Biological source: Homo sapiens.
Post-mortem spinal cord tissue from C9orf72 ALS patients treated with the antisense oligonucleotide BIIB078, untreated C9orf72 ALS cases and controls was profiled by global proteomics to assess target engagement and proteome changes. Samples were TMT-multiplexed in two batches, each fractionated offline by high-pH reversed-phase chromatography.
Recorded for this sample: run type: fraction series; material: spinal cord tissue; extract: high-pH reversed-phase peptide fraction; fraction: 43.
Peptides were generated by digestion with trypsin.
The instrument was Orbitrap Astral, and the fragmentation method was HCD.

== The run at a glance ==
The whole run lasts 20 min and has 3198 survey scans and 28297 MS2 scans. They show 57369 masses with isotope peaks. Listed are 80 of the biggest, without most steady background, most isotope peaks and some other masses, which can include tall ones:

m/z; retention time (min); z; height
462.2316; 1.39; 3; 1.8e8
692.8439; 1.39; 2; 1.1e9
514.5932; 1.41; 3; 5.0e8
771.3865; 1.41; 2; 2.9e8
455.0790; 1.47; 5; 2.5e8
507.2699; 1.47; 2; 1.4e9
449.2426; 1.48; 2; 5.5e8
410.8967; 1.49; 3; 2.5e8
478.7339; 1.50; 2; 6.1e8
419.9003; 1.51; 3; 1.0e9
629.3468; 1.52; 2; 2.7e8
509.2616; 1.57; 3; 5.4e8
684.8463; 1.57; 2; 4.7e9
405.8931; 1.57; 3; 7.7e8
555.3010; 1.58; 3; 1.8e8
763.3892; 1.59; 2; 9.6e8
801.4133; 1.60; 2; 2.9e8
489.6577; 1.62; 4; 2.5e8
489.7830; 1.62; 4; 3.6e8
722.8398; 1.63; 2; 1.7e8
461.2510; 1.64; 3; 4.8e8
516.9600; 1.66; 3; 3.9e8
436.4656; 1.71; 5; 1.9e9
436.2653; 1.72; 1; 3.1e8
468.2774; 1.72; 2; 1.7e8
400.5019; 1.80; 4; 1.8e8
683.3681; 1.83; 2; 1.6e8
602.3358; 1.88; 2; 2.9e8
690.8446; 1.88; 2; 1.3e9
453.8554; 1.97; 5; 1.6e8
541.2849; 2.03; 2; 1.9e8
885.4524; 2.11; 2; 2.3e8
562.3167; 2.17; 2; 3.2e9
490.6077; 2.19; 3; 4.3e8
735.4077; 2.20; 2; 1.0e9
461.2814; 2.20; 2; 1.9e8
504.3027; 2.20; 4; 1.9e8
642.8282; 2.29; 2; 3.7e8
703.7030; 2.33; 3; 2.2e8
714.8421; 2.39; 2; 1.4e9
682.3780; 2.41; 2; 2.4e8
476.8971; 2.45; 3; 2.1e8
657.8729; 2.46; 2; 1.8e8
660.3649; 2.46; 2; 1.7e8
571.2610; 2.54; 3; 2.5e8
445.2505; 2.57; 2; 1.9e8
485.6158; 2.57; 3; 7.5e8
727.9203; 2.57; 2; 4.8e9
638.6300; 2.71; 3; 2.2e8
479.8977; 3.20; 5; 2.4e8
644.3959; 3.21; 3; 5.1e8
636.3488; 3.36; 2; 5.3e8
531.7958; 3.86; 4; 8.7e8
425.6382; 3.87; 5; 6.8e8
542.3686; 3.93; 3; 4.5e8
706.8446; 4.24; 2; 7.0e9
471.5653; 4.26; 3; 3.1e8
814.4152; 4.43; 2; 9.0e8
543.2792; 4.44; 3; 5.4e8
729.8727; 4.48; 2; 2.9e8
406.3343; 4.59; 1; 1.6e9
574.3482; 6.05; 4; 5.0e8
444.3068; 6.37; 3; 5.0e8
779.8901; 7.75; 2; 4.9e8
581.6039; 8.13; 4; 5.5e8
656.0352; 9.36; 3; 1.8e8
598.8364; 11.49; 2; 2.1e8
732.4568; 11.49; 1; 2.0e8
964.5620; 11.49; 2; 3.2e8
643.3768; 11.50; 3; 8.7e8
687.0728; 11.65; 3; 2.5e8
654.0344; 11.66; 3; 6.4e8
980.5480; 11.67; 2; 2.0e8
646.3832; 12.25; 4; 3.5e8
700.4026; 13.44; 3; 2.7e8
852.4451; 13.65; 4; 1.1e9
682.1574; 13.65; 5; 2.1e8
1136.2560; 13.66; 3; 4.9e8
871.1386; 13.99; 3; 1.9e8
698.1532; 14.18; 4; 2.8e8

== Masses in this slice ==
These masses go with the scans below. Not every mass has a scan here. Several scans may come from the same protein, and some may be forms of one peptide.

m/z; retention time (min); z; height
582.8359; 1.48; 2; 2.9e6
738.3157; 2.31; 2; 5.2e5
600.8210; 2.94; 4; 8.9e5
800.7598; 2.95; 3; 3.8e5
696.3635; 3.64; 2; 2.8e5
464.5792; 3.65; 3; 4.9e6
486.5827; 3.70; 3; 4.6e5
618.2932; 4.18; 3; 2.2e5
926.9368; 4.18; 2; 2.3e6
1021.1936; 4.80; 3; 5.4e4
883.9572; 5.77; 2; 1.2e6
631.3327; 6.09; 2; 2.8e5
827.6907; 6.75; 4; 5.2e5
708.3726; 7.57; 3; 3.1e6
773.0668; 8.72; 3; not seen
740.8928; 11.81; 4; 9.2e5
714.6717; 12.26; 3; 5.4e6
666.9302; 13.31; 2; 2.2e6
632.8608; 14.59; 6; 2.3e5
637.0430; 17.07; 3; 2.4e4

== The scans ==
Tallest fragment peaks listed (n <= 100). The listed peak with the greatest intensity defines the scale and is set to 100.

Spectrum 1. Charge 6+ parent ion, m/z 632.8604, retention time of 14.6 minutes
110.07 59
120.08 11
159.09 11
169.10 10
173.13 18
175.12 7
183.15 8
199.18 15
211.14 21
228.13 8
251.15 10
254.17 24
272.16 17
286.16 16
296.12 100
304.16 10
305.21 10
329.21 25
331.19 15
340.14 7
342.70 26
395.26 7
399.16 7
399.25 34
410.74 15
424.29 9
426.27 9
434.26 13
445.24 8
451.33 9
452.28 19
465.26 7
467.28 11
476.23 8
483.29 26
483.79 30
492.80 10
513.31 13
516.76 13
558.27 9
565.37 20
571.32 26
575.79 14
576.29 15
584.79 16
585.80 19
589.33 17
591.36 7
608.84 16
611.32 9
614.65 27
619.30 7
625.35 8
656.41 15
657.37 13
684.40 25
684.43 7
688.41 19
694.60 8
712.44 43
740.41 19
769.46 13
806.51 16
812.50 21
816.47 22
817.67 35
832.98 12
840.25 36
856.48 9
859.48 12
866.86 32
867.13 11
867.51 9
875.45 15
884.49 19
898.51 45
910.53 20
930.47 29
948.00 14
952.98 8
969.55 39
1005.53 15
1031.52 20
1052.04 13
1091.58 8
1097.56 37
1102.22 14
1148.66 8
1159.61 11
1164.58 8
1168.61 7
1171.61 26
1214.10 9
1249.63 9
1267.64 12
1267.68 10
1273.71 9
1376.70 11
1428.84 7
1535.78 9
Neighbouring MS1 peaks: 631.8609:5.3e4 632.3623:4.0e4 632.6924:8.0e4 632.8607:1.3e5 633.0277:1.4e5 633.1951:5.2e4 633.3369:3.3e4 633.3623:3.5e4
Top candidate: [TMTpro]-EHLLVSIPLLINHLQAESIVVHTYAAHALER with an M+1 precursor
Posterior probability: 90%
Source protein: Exportin-2 (CSE1L, P55060)
Peak annotations:
Imm-H 110.07
b4^2 399.25
b6-H2O^2 iso1 483.79
y8 930.47
b6-H2O^2 483.29
b2 571.32
b3^2 342.70
b3 684.40
y9 1031.52
internal PLLINH 688.41
y13^2 740.41
b2^2 286.16
y10^2 584.79
a3 656.41
y10-NH3^2 576.29
y16-NH3^2 875.45
y10-H2O^2 575.79
y17^2 948.00
b1 434.26
y11 1267.64
whole tag 305.21
y2 304.16
y11-H2O 1249.63
y5 625.35
y1 175.12
y10 1168.61

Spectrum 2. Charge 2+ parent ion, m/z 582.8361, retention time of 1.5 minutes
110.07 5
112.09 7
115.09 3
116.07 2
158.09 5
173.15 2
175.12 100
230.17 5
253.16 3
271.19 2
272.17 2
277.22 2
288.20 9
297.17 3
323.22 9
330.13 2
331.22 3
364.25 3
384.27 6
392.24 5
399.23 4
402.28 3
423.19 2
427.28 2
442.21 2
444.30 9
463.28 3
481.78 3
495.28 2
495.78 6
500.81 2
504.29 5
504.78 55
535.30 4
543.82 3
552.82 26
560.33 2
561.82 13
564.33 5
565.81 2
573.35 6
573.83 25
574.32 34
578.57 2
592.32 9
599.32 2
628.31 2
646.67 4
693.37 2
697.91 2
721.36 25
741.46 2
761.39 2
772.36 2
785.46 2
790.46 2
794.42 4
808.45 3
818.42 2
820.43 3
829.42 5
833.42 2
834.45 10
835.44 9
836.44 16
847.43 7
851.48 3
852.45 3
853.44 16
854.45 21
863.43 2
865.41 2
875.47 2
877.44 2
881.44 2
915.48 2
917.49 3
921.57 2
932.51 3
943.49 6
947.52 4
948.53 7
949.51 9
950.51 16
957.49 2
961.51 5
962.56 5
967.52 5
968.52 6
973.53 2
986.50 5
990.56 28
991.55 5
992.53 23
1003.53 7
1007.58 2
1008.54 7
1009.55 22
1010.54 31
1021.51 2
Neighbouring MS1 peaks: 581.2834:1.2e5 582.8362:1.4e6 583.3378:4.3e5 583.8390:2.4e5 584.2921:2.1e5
Top candidate: [TMTpro]-SAEELRR
Posterior probability: 95%
Source protein: Periaxin (PRX, Q9BXM0) (or a close relative)
Peak annotations:
y1 175.12
p-NH3^2 574.32
b6 990.56
b4 721.36
p-H2O^2 573.83
b5 834.45
y3 444.30
b3 592.32
Imm-R-NH3 112.09
y4 573.35
b6^2 495.78
a6 962.56
y1-NH3 158.09
b1 392.24
a3 564.33
internal ELR 399.23
y2 331.22
b2 463.28
a1 364.25
b6-NH3 973.53
a4 693.37
internal AEE 330.13
y3-NH3 427.28

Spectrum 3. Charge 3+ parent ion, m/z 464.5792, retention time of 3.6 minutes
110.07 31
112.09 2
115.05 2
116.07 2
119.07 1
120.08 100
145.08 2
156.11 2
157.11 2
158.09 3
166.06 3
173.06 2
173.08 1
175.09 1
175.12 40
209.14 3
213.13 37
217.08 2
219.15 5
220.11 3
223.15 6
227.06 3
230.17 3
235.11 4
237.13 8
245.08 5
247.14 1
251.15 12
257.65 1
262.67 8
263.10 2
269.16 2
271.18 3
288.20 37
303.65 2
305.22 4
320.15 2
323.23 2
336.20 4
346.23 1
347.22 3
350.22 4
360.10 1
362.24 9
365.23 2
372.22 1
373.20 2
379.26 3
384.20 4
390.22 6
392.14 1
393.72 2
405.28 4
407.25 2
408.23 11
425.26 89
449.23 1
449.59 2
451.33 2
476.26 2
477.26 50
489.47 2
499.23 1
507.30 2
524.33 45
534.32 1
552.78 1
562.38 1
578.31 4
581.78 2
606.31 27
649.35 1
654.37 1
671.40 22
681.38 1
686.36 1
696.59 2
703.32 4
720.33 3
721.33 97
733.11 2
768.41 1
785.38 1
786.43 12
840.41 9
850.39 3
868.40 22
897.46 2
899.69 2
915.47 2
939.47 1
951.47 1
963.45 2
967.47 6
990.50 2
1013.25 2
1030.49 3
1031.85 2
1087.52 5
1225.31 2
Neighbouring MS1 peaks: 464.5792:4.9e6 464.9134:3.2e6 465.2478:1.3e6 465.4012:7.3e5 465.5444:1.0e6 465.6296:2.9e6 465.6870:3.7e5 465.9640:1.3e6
Top candidate: [TMTpro]-GDEDFVHLR
Posterior probability: 99%
Source protein: Cystatin-B (CSTB, P04080)
Peak annotations:
Imm-F 120.08
b4 721.33
y3 425.26
b2 477.26
y4 524.33
y1 175.12
y3^2 213.13
y2 288.20
Imm-H 110.07
b3 606.31
y5 671.40
b5 868.40
y6 786.43
internal HL 251.15
y3-NH3 408.23
b1 362.24
a5 840.41
y4^2 262.67
internal VH 237.13
b6 967.47
internal HL-CO 223.15
internal FV-CO 219.15
internal DE 245.08
y5^2 336.20
a3 578.31
internal FVH 384.20
b4-H2O 703.32
internal DF-CO 235.11
internal VHL 350.22
whole tag 305.22
internal VH-CO 209.14
b5-H2O 850.39
y8 1030.49
internal DE-H2O 227.06
y1-NH3 158.09
y2-NH3 271.18
internal DE-CO 217.08
y6^2 393.72
internal DF 263.10
y7 915.47
y1-H2O 157.11
Imm-R-NH3 112.09
y3-H2O 407.25
y4-NH3 507.30
y7-H2O 897.46
y7-H2O^2 449.23
internal DED 360.10
internal FV 247.14
y5-NH3 654.37
y6-H2O 768.41
a6 939.47
internal EDF 392.14
internal DFVH 499.23

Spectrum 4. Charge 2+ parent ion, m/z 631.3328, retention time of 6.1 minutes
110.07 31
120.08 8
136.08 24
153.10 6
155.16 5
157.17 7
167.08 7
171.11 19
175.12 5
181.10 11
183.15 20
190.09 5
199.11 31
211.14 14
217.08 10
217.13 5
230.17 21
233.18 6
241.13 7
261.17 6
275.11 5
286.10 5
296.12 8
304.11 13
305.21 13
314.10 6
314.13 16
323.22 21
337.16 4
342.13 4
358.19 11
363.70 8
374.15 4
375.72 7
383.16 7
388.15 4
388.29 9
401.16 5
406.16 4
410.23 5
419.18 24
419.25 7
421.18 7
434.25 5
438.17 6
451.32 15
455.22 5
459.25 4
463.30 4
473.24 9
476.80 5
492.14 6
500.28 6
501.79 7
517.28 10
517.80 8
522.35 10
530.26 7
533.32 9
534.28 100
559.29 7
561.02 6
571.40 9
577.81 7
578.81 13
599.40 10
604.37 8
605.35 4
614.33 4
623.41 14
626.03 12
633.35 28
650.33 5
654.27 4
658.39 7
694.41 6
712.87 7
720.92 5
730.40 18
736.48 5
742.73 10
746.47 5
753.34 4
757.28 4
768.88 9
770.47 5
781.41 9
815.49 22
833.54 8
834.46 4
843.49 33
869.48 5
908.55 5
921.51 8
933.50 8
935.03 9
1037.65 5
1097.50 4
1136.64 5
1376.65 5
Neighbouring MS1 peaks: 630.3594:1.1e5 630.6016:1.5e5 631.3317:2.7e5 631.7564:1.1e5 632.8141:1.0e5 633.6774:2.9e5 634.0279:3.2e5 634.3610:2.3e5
Top candidate: [TMTpro]-NDVPLPTDS
Posterior probability: 95%
Source protein: Junctional adhesion molecule C (JAM3, Q9BX67)
Peak annotations:
b2 534.28
b5 843.49
b3 633.35
y4 419.18
a5 815.49
b4 730.40
internal PTD 314.13
whole tag 305.21
y3-H2O 304.11
internal PTD-H2O 296.12
b1 419.25
y4-H2O 401.16
a3 605.35

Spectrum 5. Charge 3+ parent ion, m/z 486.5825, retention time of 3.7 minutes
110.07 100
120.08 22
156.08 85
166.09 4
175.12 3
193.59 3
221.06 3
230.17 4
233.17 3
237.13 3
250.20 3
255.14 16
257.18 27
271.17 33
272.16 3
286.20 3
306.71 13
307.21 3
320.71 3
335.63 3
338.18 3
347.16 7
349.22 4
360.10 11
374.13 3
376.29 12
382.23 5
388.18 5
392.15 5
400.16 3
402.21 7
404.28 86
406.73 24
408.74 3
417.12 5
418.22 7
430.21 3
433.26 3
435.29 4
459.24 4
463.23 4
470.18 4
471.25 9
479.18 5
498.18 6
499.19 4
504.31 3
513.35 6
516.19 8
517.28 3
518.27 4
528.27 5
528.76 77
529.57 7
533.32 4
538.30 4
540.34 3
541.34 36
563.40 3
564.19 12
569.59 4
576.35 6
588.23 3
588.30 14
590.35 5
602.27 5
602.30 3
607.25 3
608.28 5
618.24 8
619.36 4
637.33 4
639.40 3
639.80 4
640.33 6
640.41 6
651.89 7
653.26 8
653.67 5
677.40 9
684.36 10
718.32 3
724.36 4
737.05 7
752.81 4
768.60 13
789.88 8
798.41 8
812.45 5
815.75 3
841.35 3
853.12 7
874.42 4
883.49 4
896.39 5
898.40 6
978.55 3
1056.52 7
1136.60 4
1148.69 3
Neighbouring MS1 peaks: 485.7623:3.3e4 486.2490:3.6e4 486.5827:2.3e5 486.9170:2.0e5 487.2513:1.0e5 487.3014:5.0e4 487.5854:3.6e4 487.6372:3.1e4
Top candidate: [TMTpro]-VHVGDEDFVH
Posterior probability: 99%
Source protein: Cystatin-B (CSTB, P04080)
Peak annotations:
Imm-H 110.07
b1 404.28
y1 156.08
b7^2 528.76
b2 541.34
b2^2 271.17
b5^2 406.73
Imm-F 120.08
y2 255.14
a1 376.29
internal DED 360.10
b6^2 471.25
y3 402.21
b7 1056.52
a2 513.35
b3 640.41
internal GDED 417.12
b5 812.45
b4^2 349.22
b8^2 602.30
y2-H2O 237.13
b3^2 320.71

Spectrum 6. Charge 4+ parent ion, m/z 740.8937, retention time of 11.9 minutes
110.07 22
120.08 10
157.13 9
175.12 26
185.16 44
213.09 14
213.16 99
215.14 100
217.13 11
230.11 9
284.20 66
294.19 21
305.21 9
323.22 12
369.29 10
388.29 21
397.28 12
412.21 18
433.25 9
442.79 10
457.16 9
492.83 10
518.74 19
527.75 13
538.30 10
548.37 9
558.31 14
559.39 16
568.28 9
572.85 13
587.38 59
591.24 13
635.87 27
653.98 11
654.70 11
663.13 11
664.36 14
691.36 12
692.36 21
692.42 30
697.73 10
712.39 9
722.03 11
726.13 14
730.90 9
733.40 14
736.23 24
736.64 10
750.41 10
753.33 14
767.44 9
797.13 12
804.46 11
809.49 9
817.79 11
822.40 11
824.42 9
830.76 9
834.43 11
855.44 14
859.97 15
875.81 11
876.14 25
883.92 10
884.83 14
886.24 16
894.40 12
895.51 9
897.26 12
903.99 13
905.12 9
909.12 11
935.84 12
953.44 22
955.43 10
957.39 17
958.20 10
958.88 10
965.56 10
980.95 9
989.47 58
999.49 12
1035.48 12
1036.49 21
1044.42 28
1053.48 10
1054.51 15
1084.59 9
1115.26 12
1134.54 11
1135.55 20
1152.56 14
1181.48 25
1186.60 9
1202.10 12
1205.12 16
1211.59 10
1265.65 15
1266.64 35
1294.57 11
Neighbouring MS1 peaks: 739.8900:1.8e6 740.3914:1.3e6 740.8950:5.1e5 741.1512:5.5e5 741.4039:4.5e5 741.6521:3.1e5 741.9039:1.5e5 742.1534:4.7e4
Top candidate: VLALPGK[TMTpro]PPFLTQLHSC[Carbamidomethyl]FQTMDR
Posterior probability: 85%
Close rivals: anything else, probability 15%
Source protein: Protein kinase C beta type (PRKCB, P05771)
Peak annotations:
b2 213.16
b3 284.20
internal PGK[TMTpro] 587.38
y16^2 989.47
a2 185.16
y8 1044.42
y1 175.12
y9 1181.48
Imm-H 110.07
y7 957.39
y12-H2O^2 753.33
y19^3 855.44
y9^2 591.24
b4 397.28
y10 1294.57
y14-NH3^2 883.92
a4 369.29
Imm-F 120.08
p-NH3^4 736.64
whole tag 305.21
y16-NH3^2 980.95

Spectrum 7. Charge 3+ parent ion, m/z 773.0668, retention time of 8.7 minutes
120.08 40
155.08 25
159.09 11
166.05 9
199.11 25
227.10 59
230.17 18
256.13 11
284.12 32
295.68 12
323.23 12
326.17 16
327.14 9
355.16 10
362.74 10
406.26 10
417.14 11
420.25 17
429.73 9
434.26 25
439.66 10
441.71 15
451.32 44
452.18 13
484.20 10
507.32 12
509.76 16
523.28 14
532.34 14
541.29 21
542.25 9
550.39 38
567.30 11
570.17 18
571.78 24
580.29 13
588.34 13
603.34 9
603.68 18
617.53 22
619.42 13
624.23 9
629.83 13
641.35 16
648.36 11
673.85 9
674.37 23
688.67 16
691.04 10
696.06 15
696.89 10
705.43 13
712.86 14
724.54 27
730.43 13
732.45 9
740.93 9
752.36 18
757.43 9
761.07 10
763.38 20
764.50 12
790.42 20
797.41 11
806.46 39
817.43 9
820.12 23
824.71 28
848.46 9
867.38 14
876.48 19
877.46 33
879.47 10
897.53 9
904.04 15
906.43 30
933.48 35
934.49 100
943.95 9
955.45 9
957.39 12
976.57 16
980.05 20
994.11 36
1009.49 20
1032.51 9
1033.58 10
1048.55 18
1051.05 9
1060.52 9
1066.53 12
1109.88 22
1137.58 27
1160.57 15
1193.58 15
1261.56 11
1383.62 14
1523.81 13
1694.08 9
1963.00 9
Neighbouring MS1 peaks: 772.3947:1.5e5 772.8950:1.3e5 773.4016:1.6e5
Top candidate: [TMTpro]-ENIEEFAM[Oxidation]GPEEAVK[TMTpro]
Posterior probability: 99%
Source protein: Armadillo repeat-containing protein 6 (ARMC6, Q6NXE6)
Peak annotations:
y1 451.32
Imm-F 120.08
y2 550.39
b7 1137.58
b1 434.26
b4 790.42
y6 976.57
b6 1066.53
y7 1033.58
a1 406.26
y4-H2O 732.45

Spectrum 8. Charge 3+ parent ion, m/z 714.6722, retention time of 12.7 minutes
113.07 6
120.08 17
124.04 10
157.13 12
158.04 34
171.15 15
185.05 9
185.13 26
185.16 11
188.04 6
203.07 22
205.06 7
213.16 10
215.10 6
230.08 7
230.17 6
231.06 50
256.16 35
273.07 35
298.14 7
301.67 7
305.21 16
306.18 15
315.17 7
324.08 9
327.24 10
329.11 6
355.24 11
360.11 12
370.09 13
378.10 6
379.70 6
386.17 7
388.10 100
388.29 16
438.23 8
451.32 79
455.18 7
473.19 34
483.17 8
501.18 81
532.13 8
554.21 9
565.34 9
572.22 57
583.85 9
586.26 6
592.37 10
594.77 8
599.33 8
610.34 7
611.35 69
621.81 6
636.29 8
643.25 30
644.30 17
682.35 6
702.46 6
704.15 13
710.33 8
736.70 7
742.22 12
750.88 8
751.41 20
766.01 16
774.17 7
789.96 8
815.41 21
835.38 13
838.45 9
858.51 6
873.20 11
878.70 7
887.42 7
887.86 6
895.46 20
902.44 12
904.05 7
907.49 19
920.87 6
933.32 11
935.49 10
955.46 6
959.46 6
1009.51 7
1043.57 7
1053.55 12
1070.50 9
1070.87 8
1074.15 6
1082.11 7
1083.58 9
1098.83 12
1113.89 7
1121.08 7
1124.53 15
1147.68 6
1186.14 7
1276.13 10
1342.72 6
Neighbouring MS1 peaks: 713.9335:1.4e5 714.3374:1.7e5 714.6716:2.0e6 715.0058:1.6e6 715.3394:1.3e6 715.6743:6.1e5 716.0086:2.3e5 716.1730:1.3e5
Top candidate: [Acetyl]-DDDIAALVVDNGSGM[Oxidation]C[Carbamidomethyl]K[TMTpro]
Posterior probability: 99%
Source protein: Actin, cytoplasmic 1 (ACTB, P60709)
Peak annotations:
b3 388.10
b4 501.18
y1 451.32
y2 611.35
b5 572.22
internal DD 231.06
internal IAA 256.16
b2 273.07
a4 473.19
b1 158.04
b6 643.25
internal IA 185.13
internal DD-CO 203.07
y4 815.41
y4-CH4SO 751.41
y6-CH4SO 895.46
y9^2 644.30
whole tag 305.21
y2^2 306.18
y8-CH4SO 1124.53
b3-H2O 370.09
y5 902.44
internal IA-CO 157.13
a3 360.11
internal LV-CO 185.16
internal AALV 355.24
internal LV 213.16
y15^2 935.49
b5-H2O 554.21
b4-H2O 483.17
y8^2 594.77
internal GM[Oxidation] 205.06
internal DN 230.08
y7-CH4SO 1009.51
y8-NH3^2 586.26
internal VD 215.10
y6 959.46
y3^2 379.70

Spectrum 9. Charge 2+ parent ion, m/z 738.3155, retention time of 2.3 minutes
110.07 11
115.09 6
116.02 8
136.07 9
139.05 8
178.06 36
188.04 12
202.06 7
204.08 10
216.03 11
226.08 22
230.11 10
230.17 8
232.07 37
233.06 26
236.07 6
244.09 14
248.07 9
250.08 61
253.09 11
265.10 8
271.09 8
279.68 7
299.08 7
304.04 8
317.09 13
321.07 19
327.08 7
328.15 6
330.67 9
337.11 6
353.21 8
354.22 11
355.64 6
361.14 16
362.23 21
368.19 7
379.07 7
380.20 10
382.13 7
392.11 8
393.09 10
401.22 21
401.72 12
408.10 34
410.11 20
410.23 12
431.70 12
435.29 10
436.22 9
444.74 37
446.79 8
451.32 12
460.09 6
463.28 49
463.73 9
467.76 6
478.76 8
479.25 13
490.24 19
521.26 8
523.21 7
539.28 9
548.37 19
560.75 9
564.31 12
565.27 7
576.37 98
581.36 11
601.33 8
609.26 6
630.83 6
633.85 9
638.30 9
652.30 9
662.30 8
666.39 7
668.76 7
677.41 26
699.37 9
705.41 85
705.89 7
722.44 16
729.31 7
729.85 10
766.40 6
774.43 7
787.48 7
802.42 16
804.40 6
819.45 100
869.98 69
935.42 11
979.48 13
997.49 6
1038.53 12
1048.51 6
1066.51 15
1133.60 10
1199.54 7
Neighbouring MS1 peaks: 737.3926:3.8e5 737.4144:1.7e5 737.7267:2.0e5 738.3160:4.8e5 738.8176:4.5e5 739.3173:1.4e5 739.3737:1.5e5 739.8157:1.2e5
Top candidate: [TMTpro]-GTLENC[Carbamidomethyl]SC[Carbamidomethyl]C[Carbamidomethyl]A
Posterior probability: 99%
Source protein: Metallothionein-1M (MT1M, Q8N339)
Peak annotations:
b5 819.45
b3 576.37
b4 705.41
y2 250.08
b2 463.28
y2-H2O 232.07
internal C[Carbamidomethyl]SC[Carbamidomethyl] 408.10
a4 677.41
b1 362.23
y3 410.11
a3 548.37
b5-NH3 802.42
b7 1066.51
b6 979.48
a2 435.29
p-H2O^2 729.31
b7-H2O 1048.51

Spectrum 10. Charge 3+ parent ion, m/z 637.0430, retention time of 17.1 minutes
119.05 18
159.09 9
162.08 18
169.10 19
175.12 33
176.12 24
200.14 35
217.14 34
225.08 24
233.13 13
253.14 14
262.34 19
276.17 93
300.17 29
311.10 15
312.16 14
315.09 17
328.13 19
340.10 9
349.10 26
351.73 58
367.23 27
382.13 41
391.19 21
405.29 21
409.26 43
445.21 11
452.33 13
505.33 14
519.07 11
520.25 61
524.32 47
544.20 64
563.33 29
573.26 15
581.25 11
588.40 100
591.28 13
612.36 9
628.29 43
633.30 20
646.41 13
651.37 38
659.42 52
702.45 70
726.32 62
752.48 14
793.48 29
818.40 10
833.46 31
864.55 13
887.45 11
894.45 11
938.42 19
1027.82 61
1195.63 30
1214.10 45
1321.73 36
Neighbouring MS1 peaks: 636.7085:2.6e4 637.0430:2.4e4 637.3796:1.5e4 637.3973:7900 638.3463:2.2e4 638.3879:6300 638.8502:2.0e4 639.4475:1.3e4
Top candidate: [TMTpro]-VALYLLLNLAEDTR with an M+1 precursor
Posterior probability: 99%
Source protein: Kinesin-associated protein 3 (KIFAP3, Q92845)
Peak annotations:
b3 588.40
y2 276.17
y1 175.12
y3 391.19
y5-H2O 573.26
y5 591.28
b5 864.55
y7 818.40

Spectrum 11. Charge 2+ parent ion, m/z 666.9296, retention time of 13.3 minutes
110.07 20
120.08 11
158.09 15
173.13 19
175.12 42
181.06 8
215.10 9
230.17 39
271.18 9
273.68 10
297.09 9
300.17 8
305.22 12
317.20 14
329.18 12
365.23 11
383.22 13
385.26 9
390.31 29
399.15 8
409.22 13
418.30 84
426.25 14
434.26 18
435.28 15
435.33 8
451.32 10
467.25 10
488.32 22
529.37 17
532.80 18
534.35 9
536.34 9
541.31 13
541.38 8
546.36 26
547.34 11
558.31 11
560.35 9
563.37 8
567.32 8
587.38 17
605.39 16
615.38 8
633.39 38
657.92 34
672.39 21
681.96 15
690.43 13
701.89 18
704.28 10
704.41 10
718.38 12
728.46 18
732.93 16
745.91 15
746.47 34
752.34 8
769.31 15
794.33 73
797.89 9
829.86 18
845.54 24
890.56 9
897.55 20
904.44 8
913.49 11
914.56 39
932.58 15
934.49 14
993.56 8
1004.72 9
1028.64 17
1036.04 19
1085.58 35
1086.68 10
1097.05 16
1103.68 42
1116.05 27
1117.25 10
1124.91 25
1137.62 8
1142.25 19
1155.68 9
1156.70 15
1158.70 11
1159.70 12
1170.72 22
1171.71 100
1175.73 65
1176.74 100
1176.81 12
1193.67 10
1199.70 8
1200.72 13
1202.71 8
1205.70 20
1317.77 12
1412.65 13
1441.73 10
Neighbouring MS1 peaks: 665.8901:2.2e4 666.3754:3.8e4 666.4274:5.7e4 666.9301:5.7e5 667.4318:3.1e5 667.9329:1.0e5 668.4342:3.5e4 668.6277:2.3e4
Top candidate: [TMTpro]-IQSLVSILR
Posterior probability: 99%
Source protein: H(+)/Cl(-) exchange transporter 6 (CLCN6, P51797)
Peak annotations:
b1 418.30
y1 175.12
b6-H2O 914.56
b3 633.39
b4 746.47
p-H2O^2 657.92
a1 390.31
b2 546.36
b5 845.54
y4 488.32
y8-H2O 897.55
b4-H2O 728.46
b7-NH3 1028.64
y5 587.38
a3 605.39
b6 932.58
y1-NH3 158.09
whole tag 305.22
internal QSL 329.18
y2-NH3 271.18
b3-H2O 615.38

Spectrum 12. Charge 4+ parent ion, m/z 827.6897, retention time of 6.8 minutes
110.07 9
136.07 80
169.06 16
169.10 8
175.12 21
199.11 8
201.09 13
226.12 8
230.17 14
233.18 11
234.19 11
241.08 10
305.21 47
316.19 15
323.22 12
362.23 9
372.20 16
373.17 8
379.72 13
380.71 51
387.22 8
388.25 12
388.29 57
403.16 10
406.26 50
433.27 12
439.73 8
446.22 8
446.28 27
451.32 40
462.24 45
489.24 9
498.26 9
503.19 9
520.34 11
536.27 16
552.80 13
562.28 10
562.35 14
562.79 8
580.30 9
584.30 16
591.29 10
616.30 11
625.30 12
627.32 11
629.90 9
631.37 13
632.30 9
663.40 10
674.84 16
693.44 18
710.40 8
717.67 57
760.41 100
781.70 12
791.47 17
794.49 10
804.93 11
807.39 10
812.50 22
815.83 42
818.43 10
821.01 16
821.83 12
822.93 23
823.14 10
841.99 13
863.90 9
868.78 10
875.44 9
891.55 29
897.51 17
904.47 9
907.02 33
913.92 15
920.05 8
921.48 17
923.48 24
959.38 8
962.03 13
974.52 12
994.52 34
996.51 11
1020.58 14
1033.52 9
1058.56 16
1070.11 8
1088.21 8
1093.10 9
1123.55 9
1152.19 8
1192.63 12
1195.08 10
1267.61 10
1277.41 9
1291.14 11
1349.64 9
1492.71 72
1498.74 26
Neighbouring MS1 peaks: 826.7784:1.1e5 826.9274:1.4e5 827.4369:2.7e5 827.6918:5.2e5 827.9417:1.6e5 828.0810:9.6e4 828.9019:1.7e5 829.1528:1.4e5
Top candidate: [TMTpro]-TPQEYAEGSVEETK[TMTpro]EEPTEIK[TMTpro] with an M+1 precursor
Posterior probability: 99%
Source protein: Very large A-kinase anchor protein (CRYBG3, Q68DQ2)
Peak annotations:
b4 760.41
Imm-Y 136.07
b1 406.26
whole tag 305.21
y1 451.32
b6 994.52
y5 891.55
y5^2 446.28
b5 923.48
p-H2O^4 822.93
y3 693.44
y8^2 791.47
y10-H2O^2 897.51
y6 1020.58
y9^2 841.99
b3 631.37
y11-H2O^2 962.03
y16^2 1192.63
internal ETK[TMTpro] 663.40
y4 794.49
b9 1267.61
b7 1123.55
b10-NH3 1349.64

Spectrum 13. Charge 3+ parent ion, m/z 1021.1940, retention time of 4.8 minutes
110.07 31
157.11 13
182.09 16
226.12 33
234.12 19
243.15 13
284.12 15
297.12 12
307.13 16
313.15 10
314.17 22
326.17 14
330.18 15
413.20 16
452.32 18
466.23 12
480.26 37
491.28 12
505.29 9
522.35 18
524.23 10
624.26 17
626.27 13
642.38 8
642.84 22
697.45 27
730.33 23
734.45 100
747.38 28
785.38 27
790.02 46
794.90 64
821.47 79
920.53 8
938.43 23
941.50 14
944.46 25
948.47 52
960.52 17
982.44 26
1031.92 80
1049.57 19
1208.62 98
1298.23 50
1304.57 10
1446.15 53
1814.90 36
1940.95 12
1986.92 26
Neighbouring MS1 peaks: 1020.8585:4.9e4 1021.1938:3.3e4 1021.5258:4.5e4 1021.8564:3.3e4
Top candidate: [TMTpro]-SHISETPLDSESPQQAEVSPDAK[TMTpro] with an M+1 precursor
Posterior probability: 90%
Source protein: Very large A-kinase anchor protein (CRYBG3, Q68DQ2)
Peak annotations:
y5 821.47
b6^2 480.26
Imm-H 110.07
b12-H2O^2 785.38
b9^2 642.84
y7 1049.57
y2 522.35
internal PLDS 413.20
internal PDA 284.12
b6-H2O 941.50
internal PLD 326.17
b15 1940.95
internal SPQ 313.15
b3 642.38
y6 920.53

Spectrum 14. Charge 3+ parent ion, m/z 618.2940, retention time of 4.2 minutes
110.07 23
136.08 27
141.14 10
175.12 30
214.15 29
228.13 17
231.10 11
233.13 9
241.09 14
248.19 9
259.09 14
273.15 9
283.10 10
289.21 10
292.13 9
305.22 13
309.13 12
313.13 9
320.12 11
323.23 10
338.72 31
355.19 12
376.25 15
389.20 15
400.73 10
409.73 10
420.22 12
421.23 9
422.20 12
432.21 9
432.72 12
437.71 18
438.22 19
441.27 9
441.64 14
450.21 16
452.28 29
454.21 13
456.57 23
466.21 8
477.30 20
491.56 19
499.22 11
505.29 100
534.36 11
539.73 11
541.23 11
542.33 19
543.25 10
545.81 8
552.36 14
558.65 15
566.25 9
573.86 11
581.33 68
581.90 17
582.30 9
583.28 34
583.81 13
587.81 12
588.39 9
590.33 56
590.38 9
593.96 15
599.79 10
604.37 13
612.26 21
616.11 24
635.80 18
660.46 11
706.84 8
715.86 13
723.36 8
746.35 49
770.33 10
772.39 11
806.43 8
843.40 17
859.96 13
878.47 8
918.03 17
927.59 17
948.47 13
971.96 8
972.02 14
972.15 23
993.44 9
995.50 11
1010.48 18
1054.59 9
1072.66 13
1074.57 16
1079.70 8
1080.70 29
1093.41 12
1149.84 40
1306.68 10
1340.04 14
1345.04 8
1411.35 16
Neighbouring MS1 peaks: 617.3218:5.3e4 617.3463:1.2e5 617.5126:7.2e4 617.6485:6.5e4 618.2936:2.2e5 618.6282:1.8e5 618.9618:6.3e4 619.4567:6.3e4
Top candidate: [TMTpro]-FEEEGNPYYSSAR
Posterior probability: 99%
Source protein: Methylcrotonoyl-CoA carboxylase beta chain, mitochondrial (MCCC2, Q9HCC0)
Peak annotations:
b2 581.33
y6 746.35
y5 583.28
y1 175.12
b1 452.28
Imm-Y 136.08
b6 1010.48
y7 843.40
y4 420.22
y7^2 422.20
y9-NH3^2 499.22
y5-NH3 566.25
b6-NH3 993.44

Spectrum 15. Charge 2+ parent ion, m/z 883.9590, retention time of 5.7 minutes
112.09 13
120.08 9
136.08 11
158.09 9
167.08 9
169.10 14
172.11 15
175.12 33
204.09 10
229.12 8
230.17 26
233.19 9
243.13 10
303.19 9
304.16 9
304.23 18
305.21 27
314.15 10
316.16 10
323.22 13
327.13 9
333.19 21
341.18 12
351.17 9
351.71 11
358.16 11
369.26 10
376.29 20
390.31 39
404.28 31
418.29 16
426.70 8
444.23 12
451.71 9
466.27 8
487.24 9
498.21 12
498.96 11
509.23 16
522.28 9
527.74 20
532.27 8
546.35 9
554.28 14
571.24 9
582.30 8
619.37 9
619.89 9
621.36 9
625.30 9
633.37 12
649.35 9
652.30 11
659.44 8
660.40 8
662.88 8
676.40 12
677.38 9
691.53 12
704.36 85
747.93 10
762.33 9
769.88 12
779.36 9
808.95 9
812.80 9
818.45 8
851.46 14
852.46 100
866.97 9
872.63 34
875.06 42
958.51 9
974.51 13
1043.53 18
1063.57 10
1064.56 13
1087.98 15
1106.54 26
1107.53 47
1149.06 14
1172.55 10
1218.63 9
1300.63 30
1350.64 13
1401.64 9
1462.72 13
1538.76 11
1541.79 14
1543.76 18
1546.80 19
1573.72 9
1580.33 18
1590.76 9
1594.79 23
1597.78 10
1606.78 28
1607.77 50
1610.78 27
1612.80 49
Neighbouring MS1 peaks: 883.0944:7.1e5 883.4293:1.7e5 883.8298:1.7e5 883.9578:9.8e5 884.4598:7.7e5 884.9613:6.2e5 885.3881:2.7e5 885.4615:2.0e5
Top candidate: [TMTpro]-LGADTSVDLEETGR
Posterior probability: 55%
Close rivals: anything else, probability 45%
Source protein: ATP synthase F(1) complex subunit alpha, mitochondrial (ATP5F1A, P25705), if the peptide is right
Peak annotations:
y6 704.36
a1 390.31
y1 175.12
whole tag 305.21
y10 1106.54
y3 333.19
b1 418.29
Imm-R-NH3 112.09
y4-H2O 444.23
b8 1063.57
y3-NH3 316.16
b3 546.35
y1-NH3 158.09

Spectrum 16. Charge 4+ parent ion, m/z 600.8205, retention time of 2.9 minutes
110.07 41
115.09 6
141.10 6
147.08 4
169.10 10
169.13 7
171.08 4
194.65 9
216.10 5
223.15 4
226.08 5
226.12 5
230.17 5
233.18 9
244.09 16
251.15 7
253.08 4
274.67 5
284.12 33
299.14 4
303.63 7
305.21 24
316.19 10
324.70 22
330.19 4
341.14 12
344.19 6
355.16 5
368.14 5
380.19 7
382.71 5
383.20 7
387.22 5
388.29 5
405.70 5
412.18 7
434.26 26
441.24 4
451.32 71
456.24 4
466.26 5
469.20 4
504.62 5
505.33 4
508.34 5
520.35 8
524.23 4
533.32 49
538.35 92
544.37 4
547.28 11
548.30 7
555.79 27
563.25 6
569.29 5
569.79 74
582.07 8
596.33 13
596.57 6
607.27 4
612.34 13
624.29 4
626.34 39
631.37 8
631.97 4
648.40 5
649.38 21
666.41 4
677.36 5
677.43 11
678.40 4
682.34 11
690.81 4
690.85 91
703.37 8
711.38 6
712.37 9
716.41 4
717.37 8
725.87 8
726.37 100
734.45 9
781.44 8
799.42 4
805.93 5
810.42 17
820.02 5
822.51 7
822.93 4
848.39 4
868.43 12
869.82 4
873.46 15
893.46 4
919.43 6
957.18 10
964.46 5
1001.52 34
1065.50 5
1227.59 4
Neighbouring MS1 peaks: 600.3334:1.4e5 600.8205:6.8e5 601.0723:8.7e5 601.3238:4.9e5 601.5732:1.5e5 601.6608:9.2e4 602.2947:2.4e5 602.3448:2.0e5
Top candidate: [TMTpro]-EVPQDQHLEAPADQSK[TMTpro]
Posterior probability: 99%
Source protein: Small ribosomal subunit protein mS23 (MRPS23, Q9Y3D9)
Peak annotations:
b10^2 726.37
y2 538.35
b9^2 690.85
b7^2 569.79
y1 451.32
b2 533.32
Imm-H 110.07
b8^2 626.34
b6 1001.52
internal PAD 284.12
b1 434.26
whole tag 305.21
y3-H2O^2 324.70
y3-NH3 649.38
b12^2 810.42
internal QD 244.09
b5 873.46
internal PQD 341.14
b9-NH3^2 682.34
internal AP 169.10
y4 781.44
y2-H2O 520.35
b10-H2O^2 717.37
internal PADQ 412.18
internal HLE 380.19
internal HL 251.15
p-NH3^4 596.57
internal AP-CO 141.10
internal PQ 226.12
y4-NH3^2 382.71
y6-H2O^2 466.26
internal QS 216.10
internal APAD 355.16
y3-H2O 648.40
internal PQDQ 469.20
internal HL-CO 223.15
a2 505.33
y3 666.41

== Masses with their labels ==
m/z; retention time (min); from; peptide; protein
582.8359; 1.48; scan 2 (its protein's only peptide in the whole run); [TMTpro]-SAEELRR; PRX (or a close relative) (rests on one peptide)
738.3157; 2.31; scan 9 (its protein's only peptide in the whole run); [TMTpro]-GTLENC[Carbamidomethyl]SC[Carbamidomethyl]C[Carbamidomethyl]A; MT1M (rests on one peptide)
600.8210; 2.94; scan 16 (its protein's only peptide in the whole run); [TMTpro]-EVPQDQHLEAPADQSK[TMTpro]; MRPS23 (rests on one peptide)
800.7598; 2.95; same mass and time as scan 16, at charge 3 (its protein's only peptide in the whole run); [TMTpro]-EVPQDQHLEAPADQSK[TMTpro]; MRPS23 (rests on one peptide)
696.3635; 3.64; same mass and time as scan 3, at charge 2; [TMTpro]-GDEDFVHLR; CSTB
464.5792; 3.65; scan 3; [TMTpro]-GDEDFVHLR; CSTB
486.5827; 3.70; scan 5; [TMTpro]-VHVGDEDFVH; CSTB
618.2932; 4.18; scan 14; [TMTpro]-FEEEGNPYYSSAR; MCCC2
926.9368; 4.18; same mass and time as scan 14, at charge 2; [TMTpro]-FEEEGNPYYSSAR; MCCC2
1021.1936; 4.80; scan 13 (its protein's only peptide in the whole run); [TMTpro]-SHISETPLDSESPQQAEVSPDAK[TMTpro] with an M+1 precursor; CRYBG3 (rests on one peptide)
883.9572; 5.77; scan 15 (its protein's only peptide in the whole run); [TMTpro]-LGADTSVDLEETGR (uncertain); ATP5F1A, if the peptide is right (rests on one peptide)
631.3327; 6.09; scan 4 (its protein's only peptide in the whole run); [TMTpro]-NDVPLPTDS; JAM3 (rests on one peptide)
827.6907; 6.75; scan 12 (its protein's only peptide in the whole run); [TMTpro]-TPQEYAEGSVEETK[TMTpro]EEPTEIK[TMTpro] with an M+1 precursor; CRYBG3 (rests on one peptide)
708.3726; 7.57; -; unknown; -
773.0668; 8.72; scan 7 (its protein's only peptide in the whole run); [TMTpro]-ENIEEFAM[Oxidation]GPEEAVK[TMTpro]; ARMC6 (rests on one peptide)
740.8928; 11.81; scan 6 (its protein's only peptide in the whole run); VLALPGK[TMTpro]PPFLTQLHSC[Carbamidomethyl]FQTMDR; PRKCB (rests on one peptide)
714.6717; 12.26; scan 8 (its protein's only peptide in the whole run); [Acetyl]-DDDIAALVVDNGSGM[Oxidation]C[Carbamidomethyl]K[TMTpro]; ACTB (rests on one peptide)
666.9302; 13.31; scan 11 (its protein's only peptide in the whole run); [TMTpro]-IQSLVSILR; CLCN6 (rests on one peptide)
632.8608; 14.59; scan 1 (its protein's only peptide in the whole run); [TMTpro]-EHLLVSIPLLINHLQAESIVVHTYAAHALER with an M+1 precursor; CSE1L (rests on one peptide)
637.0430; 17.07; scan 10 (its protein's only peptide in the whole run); [TMTpro]-VALYLLLNLAEDTR with an M+1 precursor; KIFAP3 (rests on one peptide)

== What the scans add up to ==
- Scans 3 and 5: 2 peptides of Cystatin-B (CSTB, P04080). These scans cover residues 57-68 of its 98 residues.
- Scans 12 and 13: 2 peptides of Very large A-kinase anchor protein (CRYBG3, Q68DQ2). These scans cover residues 618-640 and 1895-1915 of its 2970 residues.